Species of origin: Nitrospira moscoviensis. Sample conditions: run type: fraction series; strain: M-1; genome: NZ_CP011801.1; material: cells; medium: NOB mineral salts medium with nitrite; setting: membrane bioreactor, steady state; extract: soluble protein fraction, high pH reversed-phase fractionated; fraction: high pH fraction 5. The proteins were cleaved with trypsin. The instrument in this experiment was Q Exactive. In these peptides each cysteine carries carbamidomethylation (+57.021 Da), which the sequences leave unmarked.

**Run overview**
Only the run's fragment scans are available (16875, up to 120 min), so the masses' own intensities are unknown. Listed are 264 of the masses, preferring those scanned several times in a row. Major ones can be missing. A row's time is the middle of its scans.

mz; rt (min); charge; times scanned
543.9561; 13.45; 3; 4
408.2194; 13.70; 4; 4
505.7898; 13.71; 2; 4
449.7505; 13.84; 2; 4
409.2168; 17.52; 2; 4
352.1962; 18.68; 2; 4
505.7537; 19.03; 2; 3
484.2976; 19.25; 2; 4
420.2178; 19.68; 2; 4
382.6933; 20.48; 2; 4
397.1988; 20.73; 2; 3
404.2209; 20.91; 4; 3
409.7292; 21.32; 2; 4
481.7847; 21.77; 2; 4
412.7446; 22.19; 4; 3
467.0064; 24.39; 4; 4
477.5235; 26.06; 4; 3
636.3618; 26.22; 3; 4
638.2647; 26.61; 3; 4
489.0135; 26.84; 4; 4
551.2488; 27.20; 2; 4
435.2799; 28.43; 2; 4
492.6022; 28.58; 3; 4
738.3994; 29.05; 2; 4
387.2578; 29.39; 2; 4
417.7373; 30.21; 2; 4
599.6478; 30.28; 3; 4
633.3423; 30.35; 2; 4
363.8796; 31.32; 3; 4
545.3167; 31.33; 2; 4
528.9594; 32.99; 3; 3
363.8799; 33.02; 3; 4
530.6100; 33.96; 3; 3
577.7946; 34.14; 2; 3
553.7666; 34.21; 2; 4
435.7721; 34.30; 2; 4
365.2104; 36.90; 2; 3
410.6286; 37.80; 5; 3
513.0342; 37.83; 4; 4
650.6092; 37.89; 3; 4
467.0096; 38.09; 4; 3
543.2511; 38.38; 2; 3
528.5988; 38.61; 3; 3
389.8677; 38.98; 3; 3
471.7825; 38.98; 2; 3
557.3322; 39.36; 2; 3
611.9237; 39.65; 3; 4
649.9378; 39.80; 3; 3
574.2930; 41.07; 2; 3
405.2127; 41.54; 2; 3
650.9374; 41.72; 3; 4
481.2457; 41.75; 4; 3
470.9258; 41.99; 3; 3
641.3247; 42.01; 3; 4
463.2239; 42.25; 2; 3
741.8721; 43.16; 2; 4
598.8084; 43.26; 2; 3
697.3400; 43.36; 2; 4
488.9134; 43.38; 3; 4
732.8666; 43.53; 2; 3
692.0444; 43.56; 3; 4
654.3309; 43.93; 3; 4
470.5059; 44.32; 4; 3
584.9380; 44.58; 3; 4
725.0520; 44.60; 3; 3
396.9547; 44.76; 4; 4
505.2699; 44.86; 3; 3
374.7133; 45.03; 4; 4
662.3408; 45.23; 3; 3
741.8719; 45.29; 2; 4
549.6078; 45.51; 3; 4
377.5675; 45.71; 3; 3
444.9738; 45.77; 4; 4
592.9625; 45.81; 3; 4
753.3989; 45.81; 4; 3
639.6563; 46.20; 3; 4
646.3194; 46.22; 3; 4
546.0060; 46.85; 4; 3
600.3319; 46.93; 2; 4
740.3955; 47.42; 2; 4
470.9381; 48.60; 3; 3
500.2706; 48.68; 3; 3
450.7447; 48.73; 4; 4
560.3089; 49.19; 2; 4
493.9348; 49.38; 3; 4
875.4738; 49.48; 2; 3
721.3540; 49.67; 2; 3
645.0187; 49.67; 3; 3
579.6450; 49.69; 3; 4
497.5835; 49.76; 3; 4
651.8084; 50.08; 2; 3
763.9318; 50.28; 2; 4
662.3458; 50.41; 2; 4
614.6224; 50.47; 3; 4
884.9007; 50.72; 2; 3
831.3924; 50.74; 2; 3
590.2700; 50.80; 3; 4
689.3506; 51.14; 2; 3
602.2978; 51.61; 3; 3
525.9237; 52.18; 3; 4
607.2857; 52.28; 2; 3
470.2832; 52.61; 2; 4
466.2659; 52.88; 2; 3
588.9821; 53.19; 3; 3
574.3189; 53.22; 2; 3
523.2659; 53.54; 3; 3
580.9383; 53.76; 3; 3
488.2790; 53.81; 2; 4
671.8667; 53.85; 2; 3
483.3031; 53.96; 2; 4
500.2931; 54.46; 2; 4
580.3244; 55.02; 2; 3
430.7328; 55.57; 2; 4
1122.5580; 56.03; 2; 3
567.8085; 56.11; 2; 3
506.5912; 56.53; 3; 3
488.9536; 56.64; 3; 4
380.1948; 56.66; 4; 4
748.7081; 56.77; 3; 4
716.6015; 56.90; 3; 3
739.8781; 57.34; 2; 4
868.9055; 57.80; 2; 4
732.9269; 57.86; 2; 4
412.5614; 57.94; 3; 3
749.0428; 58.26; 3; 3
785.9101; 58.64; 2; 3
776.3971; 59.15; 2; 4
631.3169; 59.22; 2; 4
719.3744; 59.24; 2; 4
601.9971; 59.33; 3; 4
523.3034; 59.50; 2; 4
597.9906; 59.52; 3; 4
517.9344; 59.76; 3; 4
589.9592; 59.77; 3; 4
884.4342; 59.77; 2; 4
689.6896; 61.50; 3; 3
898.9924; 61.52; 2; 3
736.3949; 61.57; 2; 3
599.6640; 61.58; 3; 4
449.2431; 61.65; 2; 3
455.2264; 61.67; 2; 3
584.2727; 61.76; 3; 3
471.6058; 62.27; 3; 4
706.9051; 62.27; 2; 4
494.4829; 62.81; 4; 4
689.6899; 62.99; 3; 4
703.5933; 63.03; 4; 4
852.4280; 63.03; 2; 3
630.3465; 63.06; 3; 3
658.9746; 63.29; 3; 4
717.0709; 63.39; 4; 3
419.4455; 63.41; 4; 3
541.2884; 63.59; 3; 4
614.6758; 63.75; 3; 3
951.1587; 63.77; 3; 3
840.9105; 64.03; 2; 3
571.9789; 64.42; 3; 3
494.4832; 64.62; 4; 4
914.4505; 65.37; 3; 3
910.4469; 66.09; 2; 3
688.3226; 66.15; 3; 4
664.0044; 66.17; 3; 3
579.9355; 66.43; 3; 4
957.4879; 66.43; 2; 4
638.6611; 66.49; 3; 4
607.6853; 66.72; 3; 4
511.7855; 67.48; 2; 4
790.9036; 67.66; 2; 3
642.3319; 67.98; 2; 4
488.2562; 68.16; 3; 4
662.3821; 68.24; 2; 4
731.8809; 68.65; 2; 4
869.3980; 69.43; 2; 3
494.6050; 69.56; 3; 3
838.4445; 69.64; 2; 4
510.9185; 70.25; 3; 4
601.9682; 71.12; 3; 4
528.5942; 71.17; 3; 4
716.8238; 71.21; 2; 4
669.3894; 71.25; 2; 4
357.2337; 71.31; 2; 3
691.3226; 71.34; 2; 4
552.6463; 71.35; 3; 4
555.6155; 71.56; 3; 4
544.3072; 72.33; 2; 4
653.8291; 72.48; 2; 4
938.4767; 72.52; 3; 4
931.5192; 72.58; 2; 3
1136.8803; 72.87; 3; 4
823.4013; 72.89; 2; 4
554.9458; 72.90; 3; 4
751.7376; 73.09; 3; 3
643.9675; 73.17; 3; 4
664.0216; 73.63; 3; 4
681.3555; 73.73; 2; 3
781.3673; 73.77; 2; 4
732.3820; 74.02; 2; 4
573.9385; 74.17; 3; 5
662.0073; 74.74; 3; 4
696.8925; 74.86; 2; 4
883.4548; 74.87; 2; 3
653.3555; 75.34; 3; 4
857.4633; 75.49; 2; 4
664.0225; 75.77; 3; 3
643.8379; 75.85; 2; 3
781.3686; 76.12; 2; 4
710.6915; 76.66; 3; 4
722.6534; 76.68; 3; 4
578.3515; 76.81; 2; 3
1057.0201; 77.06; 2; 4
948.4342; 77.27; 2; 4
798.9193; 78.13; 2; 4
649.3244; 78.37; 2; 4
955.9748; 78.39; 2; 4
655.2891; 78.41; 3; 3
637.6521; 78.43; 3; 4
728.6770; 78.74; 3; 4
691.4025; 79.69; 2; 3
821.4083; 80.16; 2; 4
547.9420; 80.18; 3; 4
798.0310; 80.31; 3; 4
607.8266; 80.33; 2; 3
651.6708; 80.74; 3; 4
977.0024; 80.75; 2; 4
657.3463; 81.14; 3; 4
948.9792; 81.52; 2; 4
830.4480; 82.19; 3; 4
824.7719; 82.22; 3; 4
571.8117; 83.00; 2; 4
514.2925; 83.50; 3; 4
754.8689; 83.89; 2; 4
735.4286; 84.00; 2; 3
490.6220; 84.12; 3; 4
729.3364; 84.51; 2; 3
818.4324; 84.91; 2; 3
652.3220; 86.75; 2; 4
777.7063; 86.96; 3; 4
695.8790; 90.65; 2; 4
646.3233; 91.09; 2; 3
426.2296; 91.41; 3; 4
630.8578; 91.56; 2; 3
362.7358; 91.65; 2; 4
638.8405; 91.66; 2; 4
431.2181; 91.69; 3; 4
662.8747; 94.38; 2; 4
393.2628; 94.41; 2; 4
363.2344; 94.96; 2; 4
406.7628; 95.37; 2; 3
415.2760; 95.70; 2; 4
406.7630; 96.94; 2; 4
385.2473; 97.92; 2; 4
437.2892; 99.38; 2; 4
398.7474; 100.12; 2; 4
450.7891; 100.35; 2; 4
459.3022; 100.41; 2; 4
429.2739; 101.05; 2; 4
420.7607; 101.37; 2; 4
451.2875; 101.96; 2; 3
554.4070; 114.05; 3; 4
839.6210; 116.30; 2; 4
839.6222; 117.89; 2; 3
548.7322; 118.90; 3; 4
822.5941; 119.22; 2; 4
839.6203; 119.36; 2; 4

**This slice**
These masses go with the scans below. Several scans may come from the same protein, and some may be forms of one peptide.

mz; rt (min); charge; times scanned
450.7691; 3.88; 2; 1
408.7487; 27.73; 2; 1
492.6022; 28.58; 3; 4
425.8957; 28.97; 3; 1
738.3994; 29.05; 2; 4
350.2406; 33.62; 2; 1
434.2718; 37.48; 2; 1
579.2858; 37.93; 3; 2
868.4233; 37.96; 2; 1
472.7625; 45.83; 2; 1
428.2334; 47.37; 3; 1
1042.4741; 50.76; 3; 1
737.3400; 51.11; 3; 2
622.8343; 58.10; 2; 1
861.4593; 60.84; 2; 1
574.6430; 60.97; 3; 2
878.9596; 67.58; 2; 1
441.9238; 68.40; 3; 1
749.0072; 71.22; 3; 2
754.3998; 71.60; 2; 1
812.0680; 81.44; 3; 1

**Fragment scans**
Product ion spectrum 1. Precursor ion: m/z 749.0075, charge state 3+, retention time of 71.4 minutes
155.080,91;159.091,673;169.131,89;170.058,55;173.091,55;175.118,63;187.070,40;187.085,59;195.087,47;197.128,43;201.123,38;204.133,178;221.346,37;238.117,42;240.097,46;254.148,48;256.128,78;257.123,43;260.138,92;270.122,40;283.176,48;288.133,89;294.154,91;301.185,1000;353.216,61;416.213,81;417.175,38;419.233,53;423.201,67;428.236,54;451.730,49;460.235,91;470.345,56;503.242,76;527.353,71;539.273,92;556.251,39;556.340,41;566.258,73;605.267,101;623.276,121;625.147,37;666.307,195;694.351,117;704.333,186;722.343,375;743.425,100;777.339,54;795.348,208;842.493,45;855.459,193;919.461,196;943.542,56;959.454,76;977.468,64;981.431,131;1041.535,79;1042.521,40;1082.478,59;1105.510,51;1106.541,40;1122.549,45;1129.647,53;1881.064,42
Possible identities:
#1 EAEVHGVPGTWTWEYSDPGK - 99%
Ions assigned: 204.133 [y(2)] | 301.185 [y(3)] | 416.213 [y(4)] | 503.242 [y(5)] | 666.307 [y(6)] | 795.348 [y(7)] | 981.431 [y(8)] | 1082.478 [y(9)] | 566.258 [b(5)] | 623.276 [b(6)] | 722.343 [b(7)] | 977.468 [b(10)] | 283.176 [y(3)-H2O] | 777.339 [y(7)-H2O] | 605.267 [b(6)-H2O] | 704.333 [b(7)-H2O] | 959.454 [b(10)-H2O] | 173.091 [a(2)] | 694.351 [a(7)] | 155.080 [int(PG)] | 169.131 [int(VP-CO)] | 195.087 [int(HG)] | 197.128 [int(VP)] | 238.117 [int(PGT-H2O)] | 254.148 [int(GVP)] | 256.128 [int(PGT)] | 260.138 [int(TW-CO)] | 270.122 [int(TW-H2O)] | 288.133 [int(TW)] | 294.154 [int(VHG)] | 417.175 [int(TWE)] | 159.091 [Imm-W]
Probable co-eluting peptide: QQLWTVSEPAVLK [z=2] - 257.123 [b(2)] | 527.353 [y(5)] | 743.425 [y(7)] | 842.493 [y(8)] | 943.542 [y(9)]

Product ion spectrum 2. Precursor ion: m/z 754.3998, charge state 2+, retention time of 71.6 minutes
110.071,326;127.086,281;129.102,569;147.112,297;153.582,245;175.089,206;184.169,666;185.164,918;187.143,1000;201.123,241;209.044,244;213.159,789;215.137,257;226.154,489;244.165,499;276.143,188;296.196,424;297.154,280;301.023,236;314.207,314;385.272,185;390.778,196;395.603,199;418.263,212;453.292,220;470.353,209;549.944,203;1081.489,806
Possible identities:
#1 LVTIGGDDTAFSALK - 90%
Ions assigned: 147.112 [y(1)] | 418.263 [y(4)] | 213.159 [b(2)] | 314.207 [b(3)] | 129.102 [y(1)-H2O] | 296.196 [b(3)-H2O] | 185.164 [a(2)]

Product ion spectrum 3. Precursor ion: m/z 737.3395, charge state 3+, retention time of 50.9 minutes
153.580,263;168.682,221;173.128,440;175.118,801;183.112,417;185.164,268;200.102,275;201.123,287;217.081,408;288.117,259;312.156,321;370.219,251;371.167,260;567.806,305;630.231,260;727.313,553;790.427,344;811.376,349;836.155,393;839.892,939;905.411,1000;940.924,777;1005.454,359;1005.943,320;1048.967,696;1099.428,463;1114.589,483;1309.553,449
Possible identities:
#1 LSEAMGGVRPLPCDTCQYR - 99%
Ions assigned: 175.118 [y(1)] | 727.313 [y(5)] | 1099.428 [y(8)] | 1309.553 [y(10)] | 811.376 [y(13)++] | 839.892 [y(14)++] | 905.411 [y(15)++] | 940.924 [y(16)++] | 1005.454 [y(17)++] | 1048.967 [y(18)++] | 201.123 [b(2)] | 183.112 [b(2)-H2O] | 312.156 [b(3)-H2O] | 173.128 [a(2)] | 217.081 [int(SE)] | 288.117 [int(SEA)] | 370.219 [int(GGVR)]

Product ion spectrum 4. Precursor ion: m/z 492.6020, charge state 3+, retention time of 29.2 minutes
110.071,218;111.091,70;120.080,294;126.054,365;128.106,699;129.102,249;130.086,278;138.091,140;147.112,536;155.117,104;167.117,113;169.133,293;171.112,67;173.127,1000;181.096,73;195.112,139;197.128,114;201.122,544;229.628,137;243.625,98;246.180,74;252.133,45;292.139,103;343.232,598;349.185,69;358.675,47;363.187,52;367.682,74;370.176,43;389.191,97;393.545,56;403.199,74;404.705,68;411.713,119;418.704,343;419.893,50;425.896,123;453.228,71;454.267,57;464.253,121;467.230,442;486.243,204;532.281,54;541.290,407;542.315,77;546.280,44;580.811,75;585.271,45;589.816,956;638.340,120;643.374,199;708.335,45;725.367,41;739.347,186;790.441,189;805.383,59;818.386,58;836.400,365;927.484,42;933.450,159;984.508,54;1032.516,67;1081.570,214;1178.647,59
Possible identities:
#1 VTPPPGHFTAQPVK - 99%
Ions assigned: 147.112 [y(1)] | 246.180 [y(2)] | 343.232 [y(3)] | 643.374 [y(6)] | 790.441 [y(7)] | 464.253 [y(8)++] | 1081.570 [y(10)] | 541.290 [y(10)++] | 589.816 [y(11)++] | 393.545 [y(11)+++] | 638.340 [y(12)++] | 425.896 [y(12)+++] | 201.122 [b(2)] | 129.102 [y(1)-H2O] | 130.086 [y(1)-NH3] | 454.267 [y(4)-NH3] | 532.281 [y(10)-H2O++] | 580.811 [y(11)-H2O++] | 173.127 [a(2)] | 167.117 [int(PP-CO)] | 169.133 [int(PV-CO)] | 195.112 [int(PP)] | 197.128 [int(PV)] | 252.133 [int(PPG)] | 292.139 [int(PGH)] | 349.185 [int(PPPG)] | 389.191 [int(PPGH)] | 486.243 [int(PPPGH)] | 110.071 [Imm-H] | 120.080 [Imm-F]

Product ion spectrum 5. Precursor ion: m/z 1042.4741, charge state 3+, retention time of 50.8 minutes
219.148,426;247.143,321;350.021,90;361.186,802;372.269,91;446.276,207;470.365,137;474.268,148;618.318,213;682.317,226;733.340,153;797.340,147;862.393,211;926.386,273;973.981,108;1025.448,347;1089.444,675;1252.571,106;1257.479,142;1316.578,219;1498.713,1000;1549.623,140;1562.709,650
Possible identities: no reliable match

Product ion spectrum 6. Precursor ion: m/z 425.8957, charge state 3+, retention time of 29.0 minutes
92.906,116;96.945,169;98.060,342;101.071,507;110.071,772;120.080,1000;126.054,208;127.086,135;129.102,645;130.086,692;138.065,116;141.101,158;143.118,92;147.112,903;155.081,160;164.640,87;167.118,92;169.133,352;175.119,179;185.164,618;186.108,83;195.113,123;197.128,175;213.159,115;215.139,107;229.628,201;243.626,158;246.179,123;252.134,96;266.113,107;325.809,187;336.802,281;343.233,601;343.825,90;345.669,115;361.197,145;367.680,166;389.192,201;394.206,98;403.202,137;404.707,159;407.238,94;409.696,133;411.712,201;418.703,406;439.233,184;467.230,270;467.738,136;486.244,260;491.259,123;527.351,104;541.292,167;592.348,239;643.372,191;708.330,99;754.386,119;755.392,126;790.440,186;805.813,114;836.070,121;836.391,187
Against scan 4, the neutral mass is about 200.12 Da lighter. Recurring here: that scan's y(1), y(2), y(3), y(6), y(7) and y(10)++.
Possible identities:
#1 PPPGHFTAQPVK - 99%
Ions assigned: 147.112 [y(1)] | 246.179 [y(2)] | 343.233 [y(3)] | 643.372 [y(6)] | 790.440 [y(7)] | 541.292 [y(10)++] | 361.197 [y(10)+++] | 195.113 [b(2)] | 486.244 [b(5)] | 243.626 [b(5)++] | 367.680 [b(7)++] | 403.202 [b(8)++] | 467.230 [b(9)++] | 129.102 [y(1)-H2O] | 130.086 [y(1)-NH3] | 167.118 [a(2)] | 127.086 [int(PG-CO)] | 155.081 [int(PG)] | 169.133 [int(PV-CO)] | 197.128 [int(PV)] | 252.134 [int(PPG)] | 389.192 [int(PPGH)] | 101.071 [Imm-Q] | 110.071 [Imm-H] | 120.080 [Imm-F]

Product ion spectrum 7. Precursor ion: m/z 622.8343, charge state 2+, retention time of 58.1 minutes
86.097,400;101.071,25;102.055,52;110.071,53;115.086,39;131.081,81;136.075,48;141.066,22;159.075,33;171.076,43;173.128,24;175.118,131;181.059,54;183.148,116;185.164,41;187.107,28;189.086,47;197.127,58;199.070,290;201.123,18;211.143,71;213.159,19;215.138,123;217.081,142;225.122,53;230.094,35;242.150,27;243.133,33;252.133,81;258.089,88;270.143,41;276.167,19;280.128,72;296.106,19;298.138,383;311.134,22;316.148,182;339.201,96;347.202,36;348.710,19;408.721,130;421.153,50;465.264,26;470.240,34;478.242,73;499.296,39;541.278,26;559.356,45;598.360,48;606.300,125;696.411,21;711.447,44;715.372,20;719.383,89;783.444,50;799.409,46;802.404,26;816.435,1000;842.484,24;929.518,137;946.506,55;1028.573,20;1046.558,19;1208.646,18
Possible identities:
#1 ESVLPLQMATR - 99%
Ions assigned: 175.118 [y(1)] | 276.167 [y(2)] | 347.202 [y(3)] | 478.242 [y(4)] | 606.300 [y(5)] | 719.383 [y(6)] | 816.435 [y(7)] | 408.721 [y(7)++] | 929.518 [y(8)] | 465.264 [y(8)++] | 217.081 [b(2)] | 316.148 [b(3)] | 799.409 [y(7)-NH3] | 199.070 [b(2)-H2O] | 298.138 [b(3)-H2O] | 102.055 [a(1)] | 189.086 [a(2)] | 183.148 [int(LP-CO)] | 185.164 [int(VL-CO)] | 187.107 [int(SV)] | 211.143 [int(LP)] | 213.159 [int(VL)] | 242.150 [int(LQ)] | 339.201 [int(PLQ)] | 470.240 [int(PLQM)] | 541.278 [int(PLQMA)] | 86.097 [Imm-L/I] | 101.071 [Imm-Q]
Probable co-eluting peptide: ELGTPCYVYSHATLVR [z=3] - 243.133 [b(2)] | 559.356 [y(5)] | 696.411 [y(6)] | 783.444 [y(7)] | 946.506 [y(8)]

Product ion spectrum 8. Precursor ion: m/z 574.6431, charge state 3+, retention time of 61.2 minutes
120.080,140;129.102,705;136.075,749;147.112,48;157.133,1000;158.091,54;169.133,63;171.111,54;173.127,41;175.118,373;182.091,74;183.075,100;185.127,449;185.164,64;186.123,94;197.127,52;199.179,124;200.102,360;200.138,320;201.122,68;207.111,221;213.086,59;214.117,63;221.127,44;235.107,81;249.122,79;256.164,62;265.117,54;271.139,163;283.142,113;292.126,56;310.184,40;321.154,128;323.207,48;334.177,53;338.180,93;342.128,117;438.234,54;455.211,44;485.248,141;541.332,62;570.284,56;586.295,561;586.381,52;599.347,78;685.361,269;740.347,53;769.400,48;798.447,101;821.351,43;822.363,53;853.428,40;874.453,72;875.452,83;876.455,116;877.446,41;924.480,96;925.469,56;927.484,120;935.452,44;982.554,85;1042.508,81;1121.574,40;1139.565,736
Possible identities:
#1 ALAQAKPDELVTFYR - 99%
Ions assigned: 175.118 [y(1)] | 338.180 [y(2)] | 485.248 [y(3)] | 586.295 [y(4)] | 685.361 [y(5)] | 798.447 [y(6)] | 927.484 [y(7)] | 1042.508 [y(8)] | 1139.565 [y(9)] | 570.284 [y(9)++] | 769.400 [y(13)++] | 185.127 [b(2)] | 256.164 [b(3)] | 924.480 [b(9)] | 158.091 [y(1)-NH3] | 321.154 [y(2)-NH3] | 334.177 [y(5)-H2O++] | 438.234 [b(5)-NH3] | 157.133 [a(2)] | 173.127 [int(VT-CO)] | 200.102 [int(AQ)] | 200.138 [int(AK)] | 201.122 [int(VT)] | 213.086 [int(PD)] | 221.127 [int(TF-CO)] | 249.122 [int(TF)] | 271.139 [int(AQA)] | 342.128 [int(PDE)] | 455.211 [int(PDEL)] | 120.080 [Imm-F] | 136.075 [Imm-Y]

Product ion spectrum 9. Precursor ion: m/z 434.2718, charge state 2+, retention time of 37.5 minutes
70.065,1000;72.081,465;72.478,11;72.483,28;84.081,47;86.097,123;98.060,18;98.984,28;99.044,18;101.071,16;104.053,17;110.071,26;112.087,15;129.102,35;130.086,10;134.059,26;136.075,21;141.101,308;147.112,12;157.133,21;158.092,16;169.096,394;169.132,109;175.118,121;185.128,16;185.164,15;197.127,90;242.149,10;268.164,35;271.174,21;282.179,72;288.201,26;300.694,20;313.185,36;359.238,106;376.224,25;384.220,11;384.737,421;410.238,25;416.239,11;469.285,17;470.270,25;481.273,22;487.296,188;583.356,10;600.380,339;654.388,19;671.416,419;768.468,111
Possible identities:
#1 VPALQALR - 99%
Ions assigned: 175.118 [y(1)] | 288.201 [y(2)] | 359.238 [y(3)] | 487.296 [y(4)] | 600.380 [y(5)] | 300.694 [y(5)++] | 671.416 [y(6)] | 768.468 [y(7)] | 384.737 [y(7)++] | 197.127 [b(2)] | 268.164 [b(3)] | 158.092 [y(1)-NH3] | 271.174 [y(2)-NH3] | 469.285 [y(4)-H2O] | 470.270 [y(4)-NH3] | 583.356 [y(5)-NH3] | 654.388 [y(6)-NH3] | 376.224 [y(7)-NH3++] | 169.132 [a(2)] | 141.101 [int(PA-CO)] | 157.133 [int(AL-CO)] | 169.096 [int(PA)] | 185.128 [int(AL)] | 242.149 [int(LQ)] | 282.179 [int(PAL)] | 313.185 [int(ALQ)] | 384.220 [int(ALQA)] | 410.238 [int(PALQ)] | 481.273 [int(PALQA)] | 70.065 [Imm-P] | 72.081 [Imm-V] | 86.097 [Imm-L/I] | 101.071 [Imm-Q] | 112.087 [Imm-R-NH3]

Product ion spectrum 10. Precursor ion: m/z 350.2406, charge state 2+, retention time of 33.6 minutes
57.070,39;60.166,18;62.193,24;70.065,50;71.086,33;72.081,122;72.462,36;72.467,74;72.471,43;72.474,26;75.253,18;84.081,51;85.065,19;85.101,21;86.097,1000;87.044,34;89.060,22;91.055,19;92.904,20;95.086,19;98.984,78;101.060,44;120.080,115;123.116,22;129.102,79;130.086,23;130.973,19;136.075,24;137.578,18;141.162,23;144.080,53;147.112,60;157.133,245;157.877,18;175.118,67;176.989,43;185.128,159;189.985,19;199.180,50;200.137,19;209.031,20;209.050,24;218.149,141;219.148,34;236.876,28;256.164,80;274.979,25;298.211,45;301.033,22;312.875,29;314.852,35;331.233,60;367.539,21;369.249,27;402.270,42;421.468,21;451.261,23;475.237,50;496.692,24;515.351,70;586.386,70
Possible identities:
#1 LALALAK - 99%
Ions assigned: 147.112 [y(1)] | 218.149 [y(2)] | 331.233 [y(3)] | 402.270 [y(4)] | 515.351 [y(5)] | 586.386 [y(6)] | 185.128 [b(2)] | 298.211 [b(3)] | 369.249 [b(4)] | 129.102 [y(1)-H2O] | 130.086 [y(1)-NH3] | 200.137 [y(2)-H2O] | 157.133 [a(2)] | 256.164 [int(ALA)] | 84.081 [Imm-K-NH3] | 86.097 [Imm-L/I]

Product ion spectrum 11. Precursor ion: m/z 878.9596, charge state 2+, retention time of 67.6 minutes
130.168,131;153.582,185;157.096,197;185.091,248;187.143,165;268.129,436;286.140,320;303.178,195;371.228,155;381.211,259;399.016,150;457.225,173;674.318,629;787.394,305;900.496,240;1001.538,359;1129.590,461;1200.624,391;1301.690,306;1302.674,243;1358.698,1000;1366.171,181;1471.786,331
Possible identities:
#1 SPTIGTAQTLLGNAEAGR - 99%
Ions assigned: 303.178 [y(3)] | 674.318 [y(7)] | 787.394 [y(8)] | 900.496 [y(9)] | 1001.538 [y(10)] | 1129.590 [y(11)] | 1200.624 [y(12)] | 1301.690 [y(13)] | 1358.698 [y(14)] | 1471.786 [y(15)] | 185.091 [b(2)] | 286.140 [b(3)] | 268.129 [b(3)-H2O] | 381.211 [b(4)-H2O] | 157.096 [a(2)]

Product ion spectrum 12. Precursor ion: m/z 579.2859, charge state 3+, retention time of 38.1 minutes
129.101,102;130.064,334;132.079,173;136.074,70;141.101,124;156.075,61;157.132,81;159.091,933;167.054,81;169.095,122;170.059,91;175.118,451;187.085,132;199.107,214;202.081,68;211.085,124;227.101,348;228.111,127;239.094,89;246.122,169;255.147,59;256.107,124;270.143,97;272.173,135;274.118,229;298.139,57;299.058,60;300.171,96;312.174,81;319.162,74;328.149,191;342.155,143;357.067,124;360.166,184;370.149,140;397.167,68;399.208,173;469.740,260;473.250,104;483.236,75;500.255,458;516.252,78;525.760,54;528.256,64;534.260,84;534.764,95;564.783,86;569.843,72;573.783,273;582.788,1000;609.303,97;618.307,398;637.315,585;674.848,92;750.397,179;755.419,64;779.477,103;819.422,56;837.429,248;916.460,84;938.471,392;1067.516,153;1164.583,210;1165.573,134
Possible identities:
#1 GGSWLAPETSLHTSHR - 99%
Ions assigned: 175.118 [y(1)] | 312.174 [y(2)] | 399.208 [y(3)] | 500.255 [y(4)] | 637.315 [y(5)] | 319.162 [y(5)++] | 750.397 [y(6)] | 837.429 [y(7)] | 938.471 [y(8)] | 469.740 [y(8)++] | 1067.516 [y(9)] | 534.260 [y(9)++] | 582.788 [y(10)++] | 618.307 [y(11)++] | 674.848 [y(12)++] | 202.081 [b(3)] | 819.422 [y(7)-H2O] | 573.783 [y(10)-H2O++] | 609.303 [y(11)-H2O++] | 370.149 [b(4)-H2O] | 483.236 [b(5)-H2O] | 141.101 [int(AP-CO)] | 169.095 [int(AP)] | 199.107 [int(PE-CO)] | 227.101 [int(PE)] | 246.122 [int(SW-CO)] | 256.107 [int(SW-H2O)] | 272.173 [int(WL-CO)] | 274.118 [int(SW)] | 298.139 [int(APE)] | 300.171 [int(WL)] | 328.149 [int(PET)] | 159.091 [Imm-W] | 534.764 [y(9)++ iso1]

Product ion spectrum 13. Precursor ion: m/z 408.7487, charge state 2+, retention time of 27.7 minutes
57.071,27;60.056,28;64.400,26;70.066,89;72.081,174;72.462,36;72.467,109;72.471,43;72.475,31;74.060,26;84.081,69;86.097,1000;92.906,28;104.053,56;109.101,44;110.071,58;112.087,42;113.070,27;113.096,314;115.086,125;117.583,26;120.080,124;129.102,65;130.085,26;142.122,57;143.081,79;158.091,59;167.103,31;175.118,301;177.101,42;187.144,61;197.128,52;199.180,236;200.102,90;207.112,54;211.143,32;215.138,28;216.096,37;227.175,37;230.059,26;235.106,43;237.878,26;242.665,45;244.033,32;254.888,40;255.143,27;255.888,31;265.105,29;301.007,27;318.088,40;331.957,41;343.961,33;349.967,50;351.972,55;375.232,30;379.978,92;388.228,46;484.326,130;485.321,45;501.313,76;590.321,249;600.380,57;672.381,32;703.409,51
Possible identities:
#1 LLSQLSR - 60%
#2 another sequence or form - 40%
Ions assigned: 175.118 [y(1)] | 375.232 [y(3)] | 590.321 [y(5)] | 703.409 [y(6)] | 227.175 [b(2)] | 158.091 [y(1)-NH3] | 199.180 [a(2)] | 86.097 [Imm-L/I] | 112.087 [Imm-R-NH3]

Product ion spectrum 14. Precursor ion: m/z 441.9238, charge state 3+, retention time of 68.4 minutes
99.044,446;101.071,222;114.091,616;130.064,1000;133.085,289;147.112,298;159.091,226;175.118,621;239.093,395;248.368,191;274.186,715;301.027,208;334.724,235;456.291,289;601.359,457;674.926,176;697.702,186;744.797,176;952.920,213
Possible identities:
#1 LGQPDLVVIDVR - 90%
Ions assigned: 175.118 [y(1)] | 274.186 [y(2)] | 601.359 [y(5)] | 101.071 [Imm-Q]

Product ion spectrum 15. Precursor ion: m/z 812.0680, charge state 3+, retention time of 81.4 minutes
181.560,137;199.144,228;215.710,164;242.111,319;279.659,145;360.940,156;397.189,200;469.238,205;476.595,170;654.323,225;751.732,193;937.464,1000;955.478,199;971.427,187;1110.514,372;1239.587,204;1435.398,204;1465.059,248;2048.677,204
Possible identities:
#1 QWVLDRQDVDELPSVTSAYGR - 60%
#2 another sequence or form - 40%
Ions assigned: 654.323 [y(6)] | 937.464 [y(9)] | 469.238 [y(9)++] | 397.189 [b(3)-NH3]

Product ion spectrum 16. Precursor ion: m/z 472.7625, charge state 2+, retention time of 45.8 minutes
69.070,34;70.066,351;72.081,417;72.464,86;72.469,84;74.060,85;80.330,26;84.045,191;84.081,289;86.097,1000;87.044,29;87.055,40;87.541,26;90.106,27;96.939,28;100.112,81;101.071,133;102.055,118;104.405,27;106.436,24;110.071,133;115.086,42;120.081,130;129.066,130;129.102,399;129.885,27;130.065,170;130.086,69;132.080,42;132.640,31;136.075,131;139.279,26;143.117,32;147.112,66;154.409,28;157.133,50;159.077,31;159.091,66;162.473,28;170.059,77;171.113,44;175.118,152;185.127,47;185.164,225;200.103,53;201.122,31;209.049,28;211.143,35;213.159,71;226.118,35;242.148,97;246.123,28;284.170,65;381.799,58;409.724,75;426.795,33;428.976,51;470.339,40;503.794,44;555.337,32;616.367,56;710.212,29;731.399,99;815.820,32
Possible identities: unassigned

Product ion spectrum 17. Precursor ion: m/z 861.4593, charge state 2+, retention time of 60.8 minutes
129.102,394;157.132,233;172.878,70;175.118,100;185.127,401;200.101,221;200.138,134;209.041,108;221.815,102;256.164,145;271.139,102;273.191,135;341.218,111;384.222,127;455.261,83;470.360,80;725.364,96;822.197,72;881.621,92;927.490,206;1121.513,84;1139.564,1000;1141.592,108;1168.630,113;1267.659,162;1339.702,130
The same neutral mass as scan 8, at another charge and at about the same time. The peaks in common include scan 8's b(2), b(3), y(1), y(7) and y(9).
Possible identities:
#1 ALAQAKPDELVTFYR - 99%
Ions assigned: 175.118 [y(1)] | 927.490 [y(7)] | 1139.564 [y(9)] | 1267.659 [y(10)] | 185.127 [b(2)] | 256.164 [b(3)] | 384.222 [b(4)] | 455.261 [b(5)] | 725.364 [y(12)-NH3++] | 157.132 [a(2)] | 200.101 [int(AQ)] | 200.138 [int(AK)] | 271.139 [int(AQA)]

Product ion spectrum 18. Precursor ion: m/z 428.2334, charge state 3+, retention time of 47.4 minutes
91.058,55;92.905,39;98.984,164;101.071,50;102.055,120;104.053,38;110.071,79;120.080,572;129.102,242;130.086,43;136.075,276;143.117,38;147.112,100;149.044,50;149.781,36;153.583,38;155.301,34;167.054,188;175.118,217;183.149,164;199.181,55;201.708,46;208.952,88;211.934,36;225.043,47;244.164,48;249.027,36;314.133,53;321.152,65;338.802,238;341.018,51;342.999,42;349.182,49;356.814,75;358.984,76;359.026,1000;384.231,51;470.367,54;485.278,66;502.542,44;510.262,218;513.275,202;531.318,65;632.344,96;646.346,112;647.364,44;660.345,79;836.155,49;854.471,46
Possible identities:
#1 RVGAEFLTAYR - 99%
Ions assigned: 175.118 [y(1)] | 510.262 [y(4)] | 384.231 [b(4)] | 513.275 [b(5)] | 660.345 [b(6)] | 321.152 [y(2)-NH3] | 120.080 [b(2)-NH3++] | 485.278 [a(5)] | 632.344 [a(6)] | 102.055 [Imm-E] | 136.075 [Imm-Y]

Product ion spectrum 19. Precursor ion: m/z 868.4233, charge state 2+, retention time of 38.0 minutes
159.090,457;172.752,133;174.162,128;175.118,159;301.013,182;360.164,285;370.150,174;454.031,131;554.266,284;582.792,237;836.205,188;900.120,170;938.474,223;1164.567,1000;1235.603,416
Same neutral mass as scan 12, in a different charge state and at about the same time. The peaks in common include scan 12's y(1), y(8) and y(10)++.
Possible identities:
#1 GGSWLAPETSLHTSHR - 90%
Ions assigned: 175.118 [y(1)] | 938.474 [y(8)] | 1164.567 [y(10)] | 582.792 [y(10)++] | 1235.603 [y(11)] | 370.150 [b(4)-H2O] | 554.266 [b(6)-H2O] | 159.090 [Imm-W]

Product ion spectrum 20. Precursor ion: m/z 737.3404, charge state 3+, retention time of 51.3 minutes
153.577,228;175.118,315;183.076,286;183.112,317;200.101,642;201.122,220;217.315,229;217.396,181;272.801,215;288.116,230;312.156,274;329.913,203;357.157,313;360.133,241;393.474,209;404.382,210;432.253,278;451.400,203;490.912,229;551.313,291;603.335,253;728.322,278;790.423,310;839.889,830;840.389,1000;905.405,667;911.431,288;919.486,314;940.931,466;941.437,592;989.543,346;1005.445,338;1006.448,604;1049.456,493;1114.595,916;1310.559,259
The same precursor as scan 3 and at about the same time. Shared peaks include scan 3's b(2), y(1), y(14)++, y(15)++, y(16)++ and y(17)++.
Possible identities:
#1 LSEAMGGVRPLPCDTCQYR - 90%
Ions assigned: 175.118 [y(1)] | 839.889 [y(14)++] | 905.405 [y(15)++] | 940.931 [y(16)++] | 1005.445 [y(17)++] | 201.122 [b(2)] | 183.112 [b(2)-H2O] | 312.156 [b(3)-H2O] | 288.116 [int(SEA)] | 840.389 [y(14)++ iso1] | 941.437 [y(16)++ iso1]

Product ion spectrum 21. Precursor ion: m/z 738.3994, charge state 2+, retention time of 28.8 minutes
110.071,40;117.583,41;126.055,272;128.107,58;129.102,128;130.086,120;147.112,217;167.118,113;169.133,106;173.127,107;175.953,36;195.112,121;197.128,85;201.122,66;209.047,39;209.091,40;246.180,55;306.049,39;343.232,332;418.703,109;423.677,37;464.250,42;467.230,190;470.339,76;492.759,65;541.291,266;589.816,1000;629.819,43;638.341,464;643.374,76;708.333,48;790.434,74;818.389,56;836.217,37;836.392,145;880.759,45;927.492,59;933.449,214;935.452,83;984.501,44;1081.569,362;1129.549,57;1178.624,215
Same neutral mass as scan 4, in a different charge state and at about the same time. The peaks in common include scan 4's y(3), y(6), y(7), y(8)++, y(10), y(10)++, y(11)++ and y(12)++.
Possible identities:
#1 VTPPPGHFTAQPVK - 99%
Ions assigned: 147.112 [y(1)] | 246.180 [y(2)] | 343.232 [y(3)] | 643.374 [y(6)] | 790.434 [y(7)] | 927.492 [y(8)] | 464.250 [y(8)++] | 492.759 [y(9)++] | 1081.569 [y(10)] | 541.291 [y(10)++] | 1178.624 [y(11)] | 589.816 [y(11)++] | 638.341 [y(12)++] | 201.122 [b(2)] | 129.102 [y(1)-H2O] | 130.086 [y(1)-NH3] | 629.819 [y(12)-NH3++] | 173.127 [a(2)] | 167.118 [int(PP-CO)] | 169.133 [int(PV-CO)] | 195.112 [int(PP)] | 197.128 [int(PV)] | 110.071 [Imm-H]

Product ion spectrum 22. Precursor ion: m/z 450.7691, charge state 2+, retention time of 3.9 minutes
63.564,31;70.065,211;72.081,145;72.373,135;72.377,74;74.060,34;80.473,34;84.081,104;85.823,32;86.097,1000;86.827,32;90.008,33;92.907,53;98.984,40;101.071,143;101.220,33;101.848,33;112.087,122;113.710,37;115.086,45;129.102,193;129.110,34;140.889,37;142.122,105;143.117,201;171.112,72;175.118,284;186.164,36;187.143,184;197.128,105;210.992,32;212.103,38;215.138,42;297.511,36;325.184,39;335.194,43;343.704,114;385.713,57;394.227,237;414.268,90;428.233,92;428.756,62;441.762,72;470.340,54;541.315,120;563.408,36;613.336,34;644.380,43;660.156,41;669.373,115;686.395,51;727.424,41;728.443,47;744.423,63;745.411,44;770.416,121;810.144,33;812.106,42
Possible identities: none found

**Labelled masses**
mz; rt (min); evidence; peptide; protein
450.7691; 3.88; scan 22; unassigned; -
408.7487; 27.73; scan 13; LLSQLSR (uncertain); -
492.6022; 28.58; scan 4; VTPPPGHFTAQPVK; Sulfurtransferase (A0A0K2GGM9)
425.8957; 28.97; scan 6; PPPGHFTAQPVK; Sulfurtransferase (A0A0K2GGM9)
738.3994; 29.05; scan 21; VTPPPGHFTAQPVK; Sulfurtransferase (A0A0K2GGM9)
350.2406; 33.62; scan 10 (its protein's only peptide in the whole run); LALALAK; Uncharacterized protein (A0A0K2GC19) (rests on one peptide)
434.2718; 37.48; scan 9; VPALQALR; Heme-binding protein (A0A0K2G927)
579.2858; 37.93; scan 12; GGSWLAPETSLHTSHR; Sulfatase-modifying factor enzyme-like domain-containing protein (A0A0K2G7I8)
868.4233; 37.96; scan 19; GGSWLAPETSLHTSHR; Sulfatase-modifying factor enzyme-like domain-containing protein (A0A0K2G7I8)
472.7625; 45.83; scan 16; unassigned; -
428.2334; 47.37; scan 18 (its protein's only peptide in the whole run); RVGAEFLTAYR; Maltokinase (A0A0K2GH40) (rests on one peptide)
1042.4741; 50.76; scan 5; unassigned; -
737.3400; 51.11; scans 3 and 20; LSEAMGGVRPLPCDTCQYR; cbiX
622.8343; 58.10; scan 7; ESVLPLQMATR; Heme-binding protein (A0A0K2G927)
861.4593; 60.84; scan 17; ALAQAKPDELVTFYR; Lipoprotein (A0A0K2GC55)
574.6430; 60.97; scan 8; ALAQAKPDELVTFYR; Lipoprotein (A0A0K2GC55)
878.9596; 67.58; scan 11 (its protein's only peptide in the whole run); SPTIGTAQTLLGNAEAGR; Putative Cytochrome c (A0A0K2GH87) (rests on one peptide)
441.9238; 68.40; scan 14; LGQPDLVVIDVR; Sulfurtransferase (A0A0K2GGM9)
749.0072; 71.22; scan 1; EAEVHGVPGTWTWEYSDPGK; Lipoprotein (A0A0K2GC55)
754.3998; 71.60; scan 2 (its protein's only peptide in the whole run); LVTIGGDDTAFSALK; pfp (rests on one peptide)
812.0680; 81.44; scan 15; QWVLDRQDVDELPSVTSAYGR (uncertain); thiC, if the peptide is right

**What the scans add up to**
- Scans 1, 8 and 17: 2 peptides of Lipoprotein (NITMOv2_2118, A0A0K2GC55). These scans cover residues 109-123 and 193-212 of its 228 residues.
- Scans 4, 6, 14 and 21: 3 peptides of Sulfurtransferase (NITMOv2_3597, A0A0K2GGM9). These scans cover residues 16-27 and 132-145 of its 292 residues.
- Scans 7 and 9: 2 peptides of Heme-binding protein (NITMOv2_0998, A0A0K2G927). These scans cover residues 40-50 and 118-125 of its 182 residues.